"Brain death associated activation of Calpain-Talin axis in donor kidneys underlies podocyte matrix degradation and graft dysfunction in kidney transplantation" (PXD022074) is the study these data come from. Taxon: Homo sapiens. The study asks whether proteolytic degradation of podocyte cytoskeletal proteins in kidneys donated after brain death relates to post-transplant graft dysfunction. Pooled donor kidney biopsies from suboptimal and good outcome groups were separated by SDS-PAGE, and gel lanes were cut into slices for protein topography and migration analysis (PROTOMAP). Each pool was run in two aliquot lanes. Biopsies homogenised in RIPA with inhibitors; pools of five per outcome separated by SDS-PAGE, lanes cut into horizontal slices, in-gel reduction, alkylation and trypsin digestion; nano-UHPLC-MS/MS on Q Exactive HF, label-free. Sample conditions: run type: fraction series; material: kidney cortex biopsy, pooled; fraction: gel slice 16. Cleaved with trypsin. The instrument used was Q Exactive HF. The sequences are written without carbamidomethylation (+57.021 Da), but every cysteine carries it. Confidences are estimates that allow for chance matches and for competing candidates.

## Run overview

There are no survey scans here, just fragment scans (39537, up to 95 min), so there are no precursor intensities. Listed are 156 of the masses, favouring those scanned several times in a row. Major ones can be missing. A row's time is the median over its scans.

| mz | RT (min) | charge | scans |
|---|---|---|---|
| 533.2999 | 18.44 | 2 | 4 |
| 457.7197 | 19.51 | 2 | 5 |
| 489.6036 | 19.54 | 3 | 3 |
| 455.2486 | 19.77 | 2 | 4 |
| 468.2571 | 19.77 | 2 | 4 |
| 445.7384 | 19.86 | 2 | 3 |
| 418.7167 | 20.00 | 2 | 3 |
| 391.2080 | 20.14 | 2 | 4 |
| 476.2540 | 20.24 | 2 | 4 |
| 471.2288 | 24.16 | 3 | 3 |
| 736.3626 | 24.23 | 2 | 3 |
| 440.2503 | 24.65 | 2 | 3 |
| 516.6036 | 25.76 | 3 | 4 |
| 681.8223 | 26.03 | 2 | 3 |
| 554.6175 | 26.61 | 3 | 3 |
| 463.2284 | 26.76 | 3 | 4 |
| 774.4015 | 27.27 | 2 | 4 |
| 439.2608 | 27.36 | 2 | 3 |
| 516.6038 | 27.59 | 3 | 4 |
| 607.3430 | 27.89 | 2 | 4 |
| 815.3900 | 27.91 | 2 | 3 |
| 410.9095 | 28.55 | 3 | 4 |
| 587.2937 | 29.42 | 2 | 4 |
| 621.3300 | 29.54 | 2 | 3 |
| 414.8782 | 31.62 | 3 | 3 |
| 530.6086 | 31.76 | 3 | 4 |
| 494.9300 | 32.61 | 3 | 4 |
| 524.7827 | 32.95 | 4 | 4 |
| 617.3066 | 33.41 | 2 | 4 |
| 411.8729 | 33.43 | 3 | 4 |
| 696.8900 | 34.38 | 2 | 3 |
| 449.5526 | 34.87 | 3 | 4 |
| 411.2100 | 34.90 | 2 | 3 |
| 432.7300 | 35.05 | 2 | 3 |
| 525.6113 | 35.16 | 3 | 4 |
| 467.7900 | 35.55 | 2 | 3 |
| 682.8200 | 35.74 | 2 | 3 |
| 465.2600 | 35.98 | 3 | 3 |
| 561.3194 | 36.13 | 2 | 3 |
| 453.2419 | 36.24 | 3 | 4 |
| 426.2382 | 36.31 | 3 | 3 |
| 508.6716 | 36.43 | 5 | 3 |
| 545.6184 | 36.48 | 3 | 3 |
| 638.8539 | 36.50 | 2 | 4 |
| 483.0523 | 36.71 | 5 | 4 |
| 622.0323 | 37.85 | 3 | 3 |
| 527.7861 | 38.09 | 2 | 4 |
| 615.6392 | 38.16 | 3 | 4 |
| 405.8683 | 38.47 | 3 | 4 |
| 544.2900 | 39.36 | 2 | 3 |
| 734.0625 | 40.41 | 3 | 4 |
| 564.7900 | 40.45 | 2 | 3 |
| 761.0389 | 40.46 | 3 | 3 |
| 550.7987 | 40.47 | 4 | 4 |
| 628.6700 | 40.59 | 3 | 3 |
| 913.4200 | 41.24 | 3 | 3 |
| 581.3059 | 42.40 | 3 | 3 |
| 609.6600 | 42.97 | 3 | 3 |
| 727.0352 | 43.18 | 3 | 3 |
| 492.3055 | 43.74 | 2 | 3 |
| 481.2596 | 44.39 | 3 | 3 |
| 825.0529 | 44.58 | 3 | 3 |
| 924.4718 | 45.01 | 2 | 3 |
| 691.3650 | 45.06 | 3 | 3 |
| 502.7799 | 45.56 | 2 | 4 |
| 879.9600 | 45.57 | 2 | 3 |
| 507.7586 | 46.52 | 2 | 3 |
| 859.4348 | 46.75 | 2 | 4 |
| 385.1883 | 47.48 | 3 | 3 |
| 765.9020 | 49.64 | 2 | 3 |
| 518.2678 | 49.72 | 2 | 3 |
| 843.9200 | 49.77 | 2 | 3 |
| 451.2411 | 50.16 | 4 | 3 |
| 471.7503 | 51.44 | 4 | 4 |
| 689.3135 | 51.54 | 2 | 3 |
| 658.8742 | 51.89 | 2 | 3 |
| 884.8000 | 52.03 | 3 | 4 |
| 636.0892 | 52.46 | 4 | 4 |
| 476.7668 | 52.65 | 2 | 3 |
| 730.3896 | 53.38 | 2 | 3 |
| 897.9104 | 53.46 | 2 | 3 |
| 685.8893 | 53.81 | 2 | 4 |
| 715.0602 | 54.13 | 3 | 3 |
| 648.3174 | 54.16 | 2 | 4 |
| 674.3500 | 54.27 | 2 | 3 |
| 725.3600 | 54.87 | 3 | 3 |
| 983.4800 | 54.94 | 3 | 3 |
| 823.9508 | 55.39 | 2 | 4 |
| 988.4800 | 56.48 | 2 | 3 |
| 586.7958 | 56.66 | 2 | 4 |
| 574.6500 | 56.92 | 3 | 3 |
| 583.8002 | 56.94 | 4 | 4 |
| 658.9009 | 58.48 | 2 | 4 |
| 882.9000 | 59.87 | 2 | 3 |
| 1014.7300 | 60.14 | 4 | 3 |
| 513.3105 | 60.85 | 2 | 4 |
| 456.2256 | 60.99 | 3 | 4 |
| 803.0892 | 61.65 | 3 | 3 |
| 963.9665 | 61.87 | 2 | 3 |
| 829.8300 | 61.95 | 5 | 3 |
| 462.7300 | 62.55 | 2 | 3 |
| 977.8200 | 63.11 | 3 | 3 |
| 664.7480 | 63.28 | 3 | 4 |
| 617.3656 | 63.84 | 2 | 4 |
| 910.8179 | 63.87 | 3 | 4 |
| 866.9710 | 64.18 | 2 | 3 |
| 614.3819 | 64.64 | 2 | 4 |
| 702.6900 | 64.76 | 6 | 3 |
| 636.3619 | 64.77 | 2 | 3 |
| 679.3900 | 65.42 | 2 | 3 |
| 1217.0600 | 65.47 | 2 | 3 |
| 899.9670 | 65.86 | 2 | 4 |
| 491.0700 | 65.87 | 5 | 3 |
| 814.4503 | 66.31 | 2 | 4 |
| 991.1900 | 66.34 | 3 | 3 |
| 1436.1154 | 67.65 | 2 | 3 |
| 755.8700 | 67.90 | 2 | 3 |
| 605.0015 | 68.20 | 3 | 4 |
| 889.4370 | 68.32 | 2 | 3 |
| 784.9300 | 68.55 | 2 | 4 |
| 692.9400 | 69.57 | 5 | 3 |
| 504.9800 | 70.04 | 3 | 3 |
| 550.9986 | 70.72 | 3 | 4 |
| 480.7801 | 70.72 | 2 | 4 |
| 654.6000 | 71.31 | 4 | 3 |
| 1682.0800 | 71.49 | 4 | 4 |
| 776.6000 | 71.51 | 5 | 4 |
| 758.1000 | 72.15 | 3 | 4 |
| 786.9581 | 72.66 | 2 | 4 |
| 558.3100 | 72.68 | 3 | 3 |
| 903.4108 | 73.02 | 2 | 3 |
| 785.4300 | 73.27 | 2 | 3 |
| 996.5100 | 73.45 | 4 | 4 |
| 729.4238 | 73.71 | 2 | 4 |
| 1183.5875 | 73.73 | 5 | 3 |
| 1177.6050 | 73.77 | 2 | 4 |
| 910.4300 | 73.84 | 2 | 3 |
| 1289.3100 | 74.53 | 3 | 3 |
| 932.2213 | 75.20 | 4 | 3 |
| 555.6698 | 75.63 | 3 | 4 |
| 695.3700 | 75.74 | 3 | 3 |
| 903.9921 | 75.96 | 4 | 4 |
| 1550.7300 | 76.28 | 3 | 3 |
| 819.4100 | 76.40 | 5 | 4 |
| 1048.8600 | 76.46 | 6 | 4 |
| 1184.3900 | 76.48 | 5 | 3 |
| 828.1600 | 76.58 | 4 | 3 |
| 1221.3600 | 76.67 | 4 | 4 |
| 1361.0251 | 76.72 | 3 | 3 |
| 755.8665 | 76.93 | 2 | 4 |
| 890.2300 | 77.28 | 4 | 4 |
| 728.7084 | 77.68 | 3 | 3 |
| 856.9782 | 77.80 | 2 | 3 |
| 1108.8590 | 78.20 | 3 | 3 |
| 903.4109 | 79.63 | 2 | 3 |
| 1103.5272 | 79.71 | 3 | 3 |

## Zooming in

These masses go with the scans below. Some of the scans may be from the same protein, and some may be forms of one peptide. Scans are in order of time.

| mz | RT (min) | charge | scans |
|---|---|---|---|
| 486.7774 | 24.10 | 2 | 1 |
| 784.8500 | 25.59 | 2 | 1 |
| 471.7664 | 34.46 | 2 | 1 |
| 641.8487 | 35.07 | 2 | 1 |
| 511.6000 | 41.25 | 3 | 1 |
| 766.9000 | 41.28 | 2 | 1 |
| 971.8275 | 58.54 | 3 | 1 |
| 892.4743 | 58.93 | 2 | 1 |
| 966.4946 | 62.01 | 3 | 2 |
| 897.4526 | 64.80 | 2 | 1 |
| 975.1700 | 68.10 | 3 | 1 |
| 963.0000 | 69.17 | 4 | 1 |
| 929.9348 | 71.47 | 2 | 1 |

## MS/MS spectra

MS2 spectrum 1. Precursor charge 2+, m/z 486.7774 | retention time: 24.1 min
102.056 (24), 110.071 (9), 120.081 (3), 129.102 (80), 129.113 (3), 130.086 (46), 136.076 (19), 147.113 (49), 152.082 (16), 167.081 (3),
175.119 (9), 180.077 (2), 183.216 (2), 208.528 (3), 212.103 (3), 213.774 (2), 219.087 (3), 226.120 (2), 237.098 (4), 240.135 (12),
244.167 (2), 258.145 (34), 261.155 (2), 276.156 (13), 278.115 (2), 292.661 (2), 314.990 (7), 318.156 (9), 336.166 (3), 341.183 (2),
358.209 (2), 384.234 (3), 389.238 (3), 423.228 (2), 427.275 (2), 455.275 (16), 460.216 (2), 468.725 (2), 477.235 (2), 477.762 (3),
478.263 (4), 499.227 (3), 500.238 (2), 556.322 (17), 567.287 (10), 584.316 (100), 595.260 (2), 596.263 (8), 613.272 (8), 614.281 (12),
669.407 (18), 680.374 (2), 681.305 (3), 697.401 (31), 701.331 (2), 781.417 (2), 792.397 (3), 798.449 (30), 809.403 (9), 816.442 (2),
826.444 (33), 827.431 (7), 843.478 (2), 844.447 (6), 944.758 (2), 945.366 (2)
What each peak is:
102.056 imm(E)
129.102 y1-H2O
129.113 a1
130.086 y1-NH3
147.113 y1
258.145 y2-H2O
276.156 y2
292.661 b5²⁺
384.234 b3
389.238 y3
427.275 a4
455.275 b4
478.263 parent-NH3²⁺
556.322 a5
567.287 b5-NH3
584.316 b5
669.407 a6
680.374 b6-NH3
697.401 b6
798.449 y7-H2O
809.403 b7-NH3
816.442 y7
826.444 b7
Best candidate: RINAEIEK
Probability: 0.99
From: Guanine nucleotide-binding protein subunit alpha-11 (GNA11, P29992)

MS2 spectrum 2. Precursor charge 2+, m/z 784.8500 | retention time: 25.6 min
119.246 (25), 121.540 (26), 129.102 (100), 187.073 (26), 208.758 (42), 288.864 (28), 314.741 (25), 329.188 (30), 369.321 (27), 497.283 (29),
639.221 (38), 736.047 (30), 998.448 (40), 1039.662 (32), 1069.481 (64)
What each peak is:
187.073 b2
329.188 y3
497.283 y5
998.448 y10
1069.481 y11
Best candidate: GEAGGQAEAEGDAPGPR
Probability: 0.90
From: Cell growth regulator with EF hand domain protein 1 (CGREF1, Q99674)

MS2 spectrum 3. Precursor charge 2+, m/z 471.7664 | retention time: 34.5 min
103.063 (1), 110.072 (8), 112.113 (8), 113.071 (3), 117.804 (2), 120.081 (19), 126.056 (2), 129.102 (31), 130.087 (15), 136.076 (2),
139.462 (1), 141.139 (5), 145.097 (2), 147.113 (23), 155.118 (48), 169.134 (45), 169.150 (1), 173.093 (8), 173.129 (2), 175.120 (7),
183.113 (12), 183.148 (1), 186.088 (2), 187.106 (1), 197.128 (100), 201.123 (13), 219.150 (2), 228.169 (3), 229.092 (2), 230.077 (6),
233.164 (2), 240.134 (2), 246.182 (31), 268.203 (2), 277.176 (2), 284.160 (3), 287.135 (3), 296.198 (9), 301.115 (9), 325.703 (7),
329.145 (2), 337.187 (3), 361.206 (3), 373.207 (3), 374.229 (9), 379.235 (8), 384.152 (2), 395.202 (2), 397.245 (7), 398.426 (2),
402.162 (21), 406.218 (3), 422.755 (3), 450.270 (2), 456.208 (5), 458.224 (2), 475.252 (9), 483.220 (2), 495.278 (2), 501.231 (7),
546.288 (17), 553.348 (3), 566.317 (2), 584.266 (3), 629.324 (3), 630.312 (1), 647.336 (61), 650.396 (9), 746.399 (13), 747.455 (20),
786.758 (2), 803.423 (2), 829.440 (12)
What each peak is:
112.113 a1
129.102 y1-H2O
130.087 y1-NH3
145.097 internal TA-CO
147.113 y1
169.134 a2
173.093 internal TA
173.129 internal VT-CO
183.113 internal VT-H2O
186.088 internal AN
197.128 b2
201.123 internal VT
228.169 y2-H2O
230.077 internal ND
246.182 y2
268.203 a3
287.135 internal TAN
296.198 b3
301.115 internal AND
329.145 internal NDV
361.206 y3
379.235 b4-H2O
397.245 b4
402.162 internal TAND
450.270 b5-H2O
458.224 y4-NH3
475.252 y4
546.288 y5
629.324 y6-H2O
630.312 y6-NH3
647.336 y6
746.399 y7
803.423 y8
Best candidate: [Delta:H(2)C(2)]-LGVTANDVK
Probability: 0.85
From: Malate dehydrogenase, cytoplasmic (MDH1, P40925)

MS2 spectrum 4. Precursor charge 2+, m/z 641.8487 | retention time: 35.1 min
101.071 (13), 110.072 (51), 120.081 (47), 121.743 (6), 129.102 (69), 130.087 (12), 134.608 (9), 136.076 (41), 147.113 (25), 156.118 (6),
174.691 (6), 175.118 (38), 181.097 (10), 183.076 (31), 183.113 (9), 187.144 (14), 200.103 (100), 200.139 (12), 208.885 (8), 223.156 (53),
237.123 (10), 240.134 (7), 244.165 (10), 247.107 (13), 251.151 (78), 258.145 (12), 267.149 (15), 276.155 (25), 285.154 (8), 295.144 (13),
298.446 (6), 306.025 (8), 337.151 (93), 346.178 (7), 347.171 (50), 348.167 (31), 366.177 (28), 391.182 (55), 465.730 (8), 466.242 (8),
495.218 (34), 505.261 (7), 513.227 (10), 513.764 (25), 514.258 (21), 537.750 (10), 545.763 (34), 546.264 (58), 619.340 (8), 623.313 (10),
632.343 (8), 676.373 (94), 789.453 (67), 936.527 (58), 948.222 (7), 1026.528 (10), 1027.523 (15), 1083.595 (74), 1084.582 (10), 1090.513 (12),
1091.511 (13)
What each peak is:
101.071 imm(Q)
120.081 imm(F)
175.118 y1
183.076 b2-NH3
200.103 b2
347.171 b3
676.373 y6
789.453 y7
936.527 y8
1083.595 y9
Best candidate: AQFFLGTTNKR
Probability: 0.99
From: Armadillo repeat-containing protein 1 (ARMC1, Q9NVT9)

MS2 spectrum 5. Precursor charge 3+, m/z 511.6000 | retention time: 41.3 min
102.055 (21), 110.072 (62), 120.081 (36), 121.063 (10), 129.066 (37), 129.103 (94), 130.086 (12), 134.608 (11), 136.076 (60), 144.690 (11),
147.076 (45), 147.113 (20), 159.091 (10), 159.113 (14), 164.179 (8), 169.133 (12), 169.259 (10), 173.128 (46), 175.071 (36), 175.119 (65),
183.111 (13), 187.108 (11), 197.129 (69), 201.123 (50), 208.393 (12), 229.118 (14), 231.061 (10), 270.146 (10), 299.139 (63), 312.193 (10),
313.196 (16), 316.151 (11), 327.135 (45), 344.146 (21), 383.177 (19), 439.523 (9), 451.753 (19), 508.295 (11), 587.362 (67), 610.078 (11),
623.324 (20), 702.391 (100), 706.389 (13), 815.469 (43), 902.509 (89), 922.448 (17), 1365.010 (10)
What each peak is:
147.076 a2
175.071 b2
175.119 y1
270.146 b3-H2O
316.151 internal SLD
344.146 internal LDD
451.753 y8²⁺
508.295 y9²⁺
587.362 y5
623.324 y11²⁺
702.391 y6
815.469 y7
902.509 y8
Best candidate: SSLDDLSIDGQVKR
Probability: 0.99
From: Monoacylglycerol lipase ABHD6 (ABHD6, Q9BV23)

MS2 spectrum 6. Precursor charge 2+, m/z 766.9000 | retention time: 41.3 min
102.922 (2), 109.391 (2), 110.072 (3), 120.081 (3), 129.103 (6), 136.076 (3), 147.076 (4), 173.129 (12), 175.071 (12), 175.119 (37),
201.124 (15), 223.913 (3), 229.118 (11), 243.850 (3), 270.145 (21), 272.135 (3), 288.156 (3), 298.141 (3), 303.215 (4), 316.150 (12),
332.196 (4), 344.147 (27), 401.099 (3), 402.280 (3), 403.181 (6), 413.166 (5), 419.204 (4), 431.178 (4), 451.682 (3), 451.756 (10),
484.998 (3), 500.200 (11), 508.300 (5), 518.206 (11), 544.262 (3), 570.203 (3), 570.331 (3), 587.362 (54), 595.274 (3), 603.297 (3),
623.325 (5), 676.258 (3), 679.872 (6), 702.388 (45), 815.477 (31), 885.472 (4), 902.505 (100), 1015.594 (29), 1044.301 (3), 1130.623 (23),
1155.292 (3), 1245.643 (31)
Same neutral mass as scan 5, at another charge and at about the same time. Recurring here: that scan's y1, y5, y6, y7, y8, y8²⁺, y9²⁺ and y11²⁺.
What each peak is:
147.076 a2
173.129 internal SL-CO
175.071 b2
175.119 y1
201.124 internal SL
229.118 internal LD
270.145 b3-H2O
288.156 b3
298.141 internal SLD-H2O
303.215 y2
316.150 internal SLD
344.147 internal LDD
402.280 y3
403.181 b4
431.178 internal SLDD
451.756 y8²⁺
500.200 b5-H2O
508.300 y9²⁺
518.206 b5
570.331 y5-NH3
587.362 y5
623.325 y11²⁺
679.872 y12²⁺
702.388 y6
815.477 y7
885.472 y8-NH3
902.505 y8
1015.594 y9
1130.623 y10
1245.643 y11
Best candidate: SSLDDLSIDGQVKR
Probability: 0.99
From: Monoacylglycerol lipase ABHD6 (ABHD6, Q9BV23)

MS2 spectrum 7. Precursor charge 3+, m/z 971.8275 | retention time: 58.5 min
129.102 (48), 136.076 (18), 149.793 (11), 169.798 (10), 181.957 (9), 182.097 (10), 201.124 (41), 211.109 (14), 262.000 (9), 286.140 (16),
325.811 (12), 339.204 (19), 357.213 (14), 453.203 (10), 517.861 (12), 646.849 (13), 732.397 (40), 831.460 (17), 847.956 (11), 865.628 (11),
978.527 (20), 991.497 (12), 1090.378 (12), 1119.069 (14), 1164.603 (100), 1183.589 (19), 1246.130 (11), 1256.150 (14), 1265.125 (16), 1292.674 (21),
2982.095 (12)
What each peak is:
136.076 imm(Y)
201.124 a2
211.109 b2-H2O
286.140 b3
357.213 internal LKD
646.849 y11²⁺
732.397 y6
831.460 y7
847.956 y14²⁺
978.527 y8
1119.069 y19²⁺
1164.603 y10
1183.589 y20²⁺
1256.150 y21-H2O²⁺
1265.125 y21²⁺
1292.674 y11
Best candidate: EVGVYEALKDDSW[Oxidation]LKGEFVTTVQQR
Probability: 0.35
From: Malate dehydrogenase, cytoplasmic (MDH1, P40925), if the peptide is right

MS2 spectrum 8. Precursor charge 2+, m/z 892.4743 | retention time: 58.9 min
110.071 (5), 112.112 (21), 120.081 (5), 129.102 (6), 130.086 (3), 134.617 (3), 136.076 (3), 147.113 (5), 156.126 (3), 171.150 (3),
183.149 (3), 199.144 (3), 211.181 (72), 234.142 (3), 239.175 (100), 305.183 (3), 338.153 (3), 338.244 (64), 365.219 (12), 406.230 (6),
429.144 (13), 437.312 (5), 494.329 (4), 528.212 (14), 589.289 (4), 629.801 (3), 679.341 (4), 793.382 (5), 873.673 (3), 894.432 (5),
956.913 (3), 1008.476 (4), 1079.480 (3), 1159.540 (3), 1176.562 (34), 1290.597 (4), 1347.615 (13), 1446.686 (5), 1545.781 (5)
What each peak is:
129.102 y1-H2O
130.086 y1-NH3
147.113 y1
171.150 internal VV-CO
199.144 internal VV
211.181 a2
234.142 y2
239.175 b2
305.183 y3
338.244 b3
406.230 y4
437.312 b4
494.329 b5
679.341 y6
793.382 y7
894.432 y8
1008.476 y9
1159.540 y11-NH3
1176.562 y11
1290.597 y12
1347.615 y13
1446.686 y14
1545.781 y15
Best candidate: [Delta:H(2)C(2)]-VIVVGNPANTNCLTASK
Probability: 0.85
From: Malate dehydrogenase, cytoplasmic (MDH1, P40925)

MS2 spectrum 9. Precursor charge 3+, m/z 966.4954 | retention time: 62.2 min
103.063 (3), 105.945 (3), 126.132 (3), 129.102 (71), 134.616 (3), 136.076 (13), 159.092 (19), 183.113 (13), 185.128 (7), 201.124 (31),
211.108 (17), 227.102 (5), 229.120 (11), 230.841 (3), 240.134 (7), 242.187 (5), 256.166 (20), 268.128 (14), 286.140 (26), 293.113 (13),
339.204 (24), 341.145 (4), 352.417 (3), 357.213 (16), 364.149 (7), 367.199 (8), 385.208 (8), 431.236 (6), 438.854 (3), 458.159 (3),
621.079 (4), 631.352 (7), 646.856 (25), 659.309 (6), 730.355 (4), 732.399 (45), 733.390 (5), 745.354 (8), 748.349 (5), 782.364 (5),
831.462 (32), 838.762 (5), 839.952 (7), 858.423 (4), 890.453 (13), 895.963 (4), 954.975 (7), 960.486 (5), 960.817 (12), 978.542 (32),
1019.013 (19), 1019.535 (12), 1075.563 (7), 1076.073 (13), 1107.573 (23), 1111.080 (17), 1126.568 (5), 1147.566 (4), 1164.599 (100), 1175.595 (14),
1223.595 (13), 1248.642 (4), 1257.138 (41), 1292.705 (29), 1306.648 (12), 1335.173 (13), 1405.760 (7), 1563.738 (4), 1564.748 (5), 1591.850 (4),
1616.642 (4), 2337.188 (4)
What each peak is:
136.076 imm(Y)
159.092 imm(W)
185.128 internal AL
201.124 a2
211.108 b2-H2O
229.120 b2
242.187 internal LK
256.166 internal VGV
268.128 b3-H2O
286.140 b3
293.113 internal YE
357.213 a4
364.149 internal YEA
367.199 b4-H2O
385.208 b4
431.236 y3
631.352 y5
646.856 y11²⁺
659.309 b6-H2O
730.355 b7-H2O
732.399 y6
748.349 b7
831.462 y7
839.952 y14²⁺
858.423 b15-H2O²⁺
890.453 y23³⁺
895.963 b16²⁺
954.975 y16²⁺
960.486 b17²⁺
960.817 parent-NH3³⁺
978.542 y8
1019.013 y17²⁺
1075.563 y18²⁺
1076.073 y18²⁺ 13C
1107.573 y9
1111.080 y19²⁺
1147.566 y10-NH3
1164.599 y10
1175.595 y20²⁺
1248.642 y21-NH3²⁺
1257.138 y21²⁺
1292.705 y11
1306.648 y22²⁺
1335.173 y23²⁺
1405.760 y12
1591.850 y13
Best candidate: EVGVYEALKDDSWLKGEFVTTVQQR
Probability: 0.99
From: Malate dehydrogenase, cytoplasmic (MDH1, P40925)

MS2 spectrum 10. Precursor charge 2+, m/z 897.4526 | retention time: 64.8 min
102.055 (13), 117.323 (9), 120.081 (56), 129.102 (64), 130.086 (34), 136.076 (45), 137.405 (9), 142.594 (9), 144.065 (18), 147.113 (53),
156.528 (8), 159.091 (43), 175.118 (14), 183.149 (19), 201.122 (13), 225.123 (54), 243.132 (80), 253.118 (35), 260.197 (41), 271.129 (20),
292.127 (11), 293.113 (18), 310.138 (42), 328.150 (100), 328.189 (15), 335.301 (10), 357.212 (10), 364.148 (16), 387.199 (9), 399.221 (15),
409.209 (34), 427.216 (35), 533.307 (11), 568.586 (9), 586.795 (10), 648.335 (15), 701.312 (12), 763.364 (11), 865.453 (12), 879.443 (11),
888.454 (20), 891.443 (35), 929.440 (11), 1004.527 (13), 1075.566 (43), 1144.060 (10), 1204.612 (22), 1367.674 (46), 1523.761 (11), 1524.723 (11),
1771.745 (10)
What each peak is:
102.055 imm(E)
129.102 y1-H2O
130.086 y1-NH3
136.076 imm(Y)
144.065 a1
147.113 y1
159.091 imm(W)
243.132 a2
253.118 b2-H2O
260.197 y2
271.129 b2
293.113 internal YE
310.138 b3-H2O
328.150 b3
357.212 internal LKD
364.148 internal YEA
387.199 internal SWL
399.221 a4
409.209 b4-H2O
427.216 b4
533.307 y4
648.335 y5
701.312 b6-H2O
763.364 y6
888.454 parent-H2O²⁺
891.443 y7
1004.527 y8
1075.566 y9
1204.612 y10
1367.674 y11
1523.761 y13
Best candidate: [Acetyl]-EVGVYEALKDDSWLK
Probability: 0.55
From: Malate dehydrogenase, cytoplasmic (MDH1, P40925), if the peptide is right

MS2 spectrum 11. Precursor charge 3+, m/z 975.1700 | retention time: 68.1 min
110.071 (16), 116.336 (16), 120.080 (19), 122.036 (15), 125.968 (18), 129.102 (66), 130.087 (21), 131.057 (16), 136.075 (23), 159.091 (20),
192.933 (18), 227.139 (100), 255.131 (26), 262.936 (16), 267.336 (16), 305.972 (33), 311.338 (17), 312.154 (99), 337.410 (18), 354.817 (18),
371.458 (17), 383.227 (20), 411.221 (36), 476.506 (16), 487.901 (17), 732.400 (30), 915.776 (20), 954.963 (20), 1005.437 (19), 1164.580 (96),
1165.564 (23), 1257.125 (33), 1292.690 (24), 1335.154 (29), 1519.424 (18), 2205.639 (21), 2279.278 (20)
What each peak is:
120.080 imm(F)
136.075 imm(Y)
159.091 imm(W)
227.139 a2
255.131 b2
312.154 b3
383.227 a4
411.221 b4
732.400 y6
954.963 y16²⁺
1164.580 y10
1257.125 y21²⁺
1292.690 y11
1335.154 y23²⁺
Best candidate: [Delta:H(2)C(2)]-EVGVYEALKDDSWLKGEFVTTVQQR
Probability: 0.40
From: Malate dehydrogenase, cytoplasmic (MDH1, P40925), if the peptide is right

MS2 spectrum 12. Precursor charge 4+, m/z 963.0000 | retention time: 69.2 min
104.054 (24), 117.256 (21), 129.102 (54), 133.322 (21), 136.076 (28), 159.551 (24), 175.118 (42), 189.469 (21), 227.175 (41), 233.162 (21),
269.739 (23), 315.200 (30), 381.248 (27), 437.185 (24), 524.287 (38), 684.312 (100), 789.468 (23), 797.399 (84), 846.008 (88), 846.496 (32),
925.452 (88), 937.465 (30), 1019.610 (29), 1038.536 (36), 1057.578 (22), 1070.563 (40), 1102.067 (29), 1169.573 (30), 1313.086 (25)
What each peak is:
104.054 imm(M)
136.076 imm(Y)
175.118 y1
227.175 internal LI
524.287 y4
684.312 y5
789.468 b15²⁺
797.399 y6
846.008 b16²⁺
925.452 y7
1038.536 y8
1169.573 y9
Best candidate: LKELQGSAAVEKIPLIPSTPEEMSEMLQLCSYVR as its M+2 isotope
Probability: 0.90
From: Monoacylglycerol lipase ABHD6 (ABHD6, Q9BV23)

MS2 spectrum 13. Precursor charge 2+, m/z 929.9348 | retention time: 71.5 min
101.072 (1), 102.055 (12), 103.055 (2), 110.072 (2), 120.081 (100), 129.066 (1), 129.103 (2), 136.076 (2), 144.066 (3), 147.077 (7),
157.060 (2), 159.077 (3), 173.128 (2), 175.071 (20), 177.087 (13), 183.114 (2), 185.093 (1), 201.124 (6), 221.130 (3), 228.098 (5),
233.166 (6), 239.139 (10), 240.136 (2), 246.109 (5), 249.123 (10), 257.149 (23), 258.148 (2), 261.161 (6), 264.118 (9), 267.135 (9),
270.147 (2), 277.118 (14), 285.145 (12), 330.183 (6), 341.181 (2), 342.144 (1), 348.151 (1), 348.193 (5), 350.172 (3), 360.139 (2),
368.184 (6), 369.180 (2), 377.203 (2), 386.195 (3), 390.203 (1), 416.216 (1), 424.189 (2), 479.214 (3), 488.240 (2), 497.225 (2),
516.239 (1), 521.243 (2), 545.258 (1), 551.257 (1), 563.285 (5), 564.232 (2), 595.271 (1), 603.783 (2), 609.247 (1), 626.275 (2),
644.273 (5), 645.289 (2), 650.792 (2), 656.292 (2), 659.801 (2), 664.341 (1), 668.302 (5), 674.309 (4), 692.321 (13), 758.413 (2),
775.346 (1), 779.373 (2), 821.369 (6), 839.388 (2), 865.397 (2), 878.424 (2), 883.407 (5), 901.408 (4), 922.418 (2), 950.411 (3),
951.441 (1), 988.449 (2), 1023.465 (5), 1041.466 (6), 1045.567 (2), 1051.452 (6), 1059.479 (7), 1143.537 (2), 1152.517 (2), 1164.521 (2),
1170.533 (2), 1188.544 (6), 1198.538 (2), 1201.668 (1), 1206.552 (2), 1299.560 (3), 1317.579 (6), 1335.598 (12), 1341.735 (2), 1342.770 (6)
What each peak is:
102.055 imm(E)
120.081 imm(F)
144.066 a1
147.077 internal SS-CO
157.060 internal SS-H2O
159.077 y2-H2O
173.128 internal LS-CO
175.071 internal SS
177.087 y2
183.114 internal LS-H2O
201.124 internal LS
233.166 internal FL-CO
246.109 y3-H2O
249.123 internal FE-CO
257.149 a2
261.161 internal FL
264.118 y3
267.135 b2-H2O
277.118 internal FE
285.145 b2
330.183 internal FLS-H2O
348.193 internal FLS
360.139 internal TEE
368.184 b3-H2O
377.203 y4
386.195 b3
390.203 internal EFL
416.216 internal KESA
424.189 internal FEF
497.225 b4-H2O
521.243 b9-H2O²⁺
595.271 b10-NH3²⁺
603.783 b10²⁺
626.275 b5-H2O
644.273 b5
668.302 b11²⁺
883.407 b7-H2O
901.408 b7
988.449 b8
1041.466 b9-H2O
1059.479 b9
1188.544 b10-H2O
1206.552 b10
1317.579 b11-H2O
1335.598 b11
Best candidate: [Acetyl]-ELTEEKESAFEFLSSA
Probability: 0.85
From: Malate dehydrogenase, cytoplasmic (MDH1, P40925)

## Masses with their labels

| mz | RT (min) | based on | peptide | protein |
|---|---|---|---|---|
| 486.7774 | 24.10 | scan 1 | RINAEIEK | GNA11 |
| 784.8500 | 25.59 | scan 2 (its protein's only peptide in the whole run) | GEAGGQAEAEGDAPGPR | CGREF1 (rests on one peptide) |
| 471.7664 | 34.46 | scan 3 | [Delta:H(2)C(2)]-LGVTANDVK | MDH1 |
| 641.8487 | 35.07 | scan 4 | AQFFLGTTNKR | ARMC1 |
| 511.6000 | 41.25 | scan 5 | SSLDDLSIDGQVKR | ABHD6 |
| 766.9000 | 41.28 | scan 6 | SSLDDLSIDGQVKR | ABHD6 |
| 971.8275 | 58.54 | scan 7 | EVGVYEALKDDSW[Oxidation]LKGEFVTTVQQR (only a guess) | MDH1, if the peptide is right |
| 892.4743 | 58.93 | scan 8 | [Delta:H(2)C(2)]-VIVVGNPANTNCLTASK | MDH1 |
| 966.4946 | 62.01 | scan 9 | EVGVYEALKDDSWLKGEFVTTVQQR | MDH1 |
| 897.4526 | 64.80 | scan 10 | [Acetyl]-EVGVYEALKDDSWLK (uncertain) | MDH1, if the peptide is right |
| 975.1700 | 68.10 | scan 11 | [Delta:H(2)C(2)]-EVGVYEALKDDSWLKGEFVTTVQQR (only a guess) | MDH1, if the peptide is right |
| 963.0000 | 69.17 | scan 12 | LKELQGSAAVEKIPLIPSTPEEMSEMLQLCSYVR as its M+2 isotope | ABHD6 |
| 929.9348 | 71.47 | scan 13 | [Acetyl]-ELTEEKESAFEFLSSA | MDH1 |

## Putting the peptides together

- Scans 3, 8, 9 and 13: 4 peptides of Malate dehydrogenase, cytoplasmic (MDH1, P40925). These scans cover residues 126-142, 171-179, 206-230 and 319-334 of its 334 residues. Scans 7, 10 and 11 may belong here too.
- Scans 5, 6 and 12: 2 peptides of Monoacylglycerol lipase ABHD6 (ABHD6, Q9BV23). These scans cover residues 114-127 and 188-221 of its 337 residues.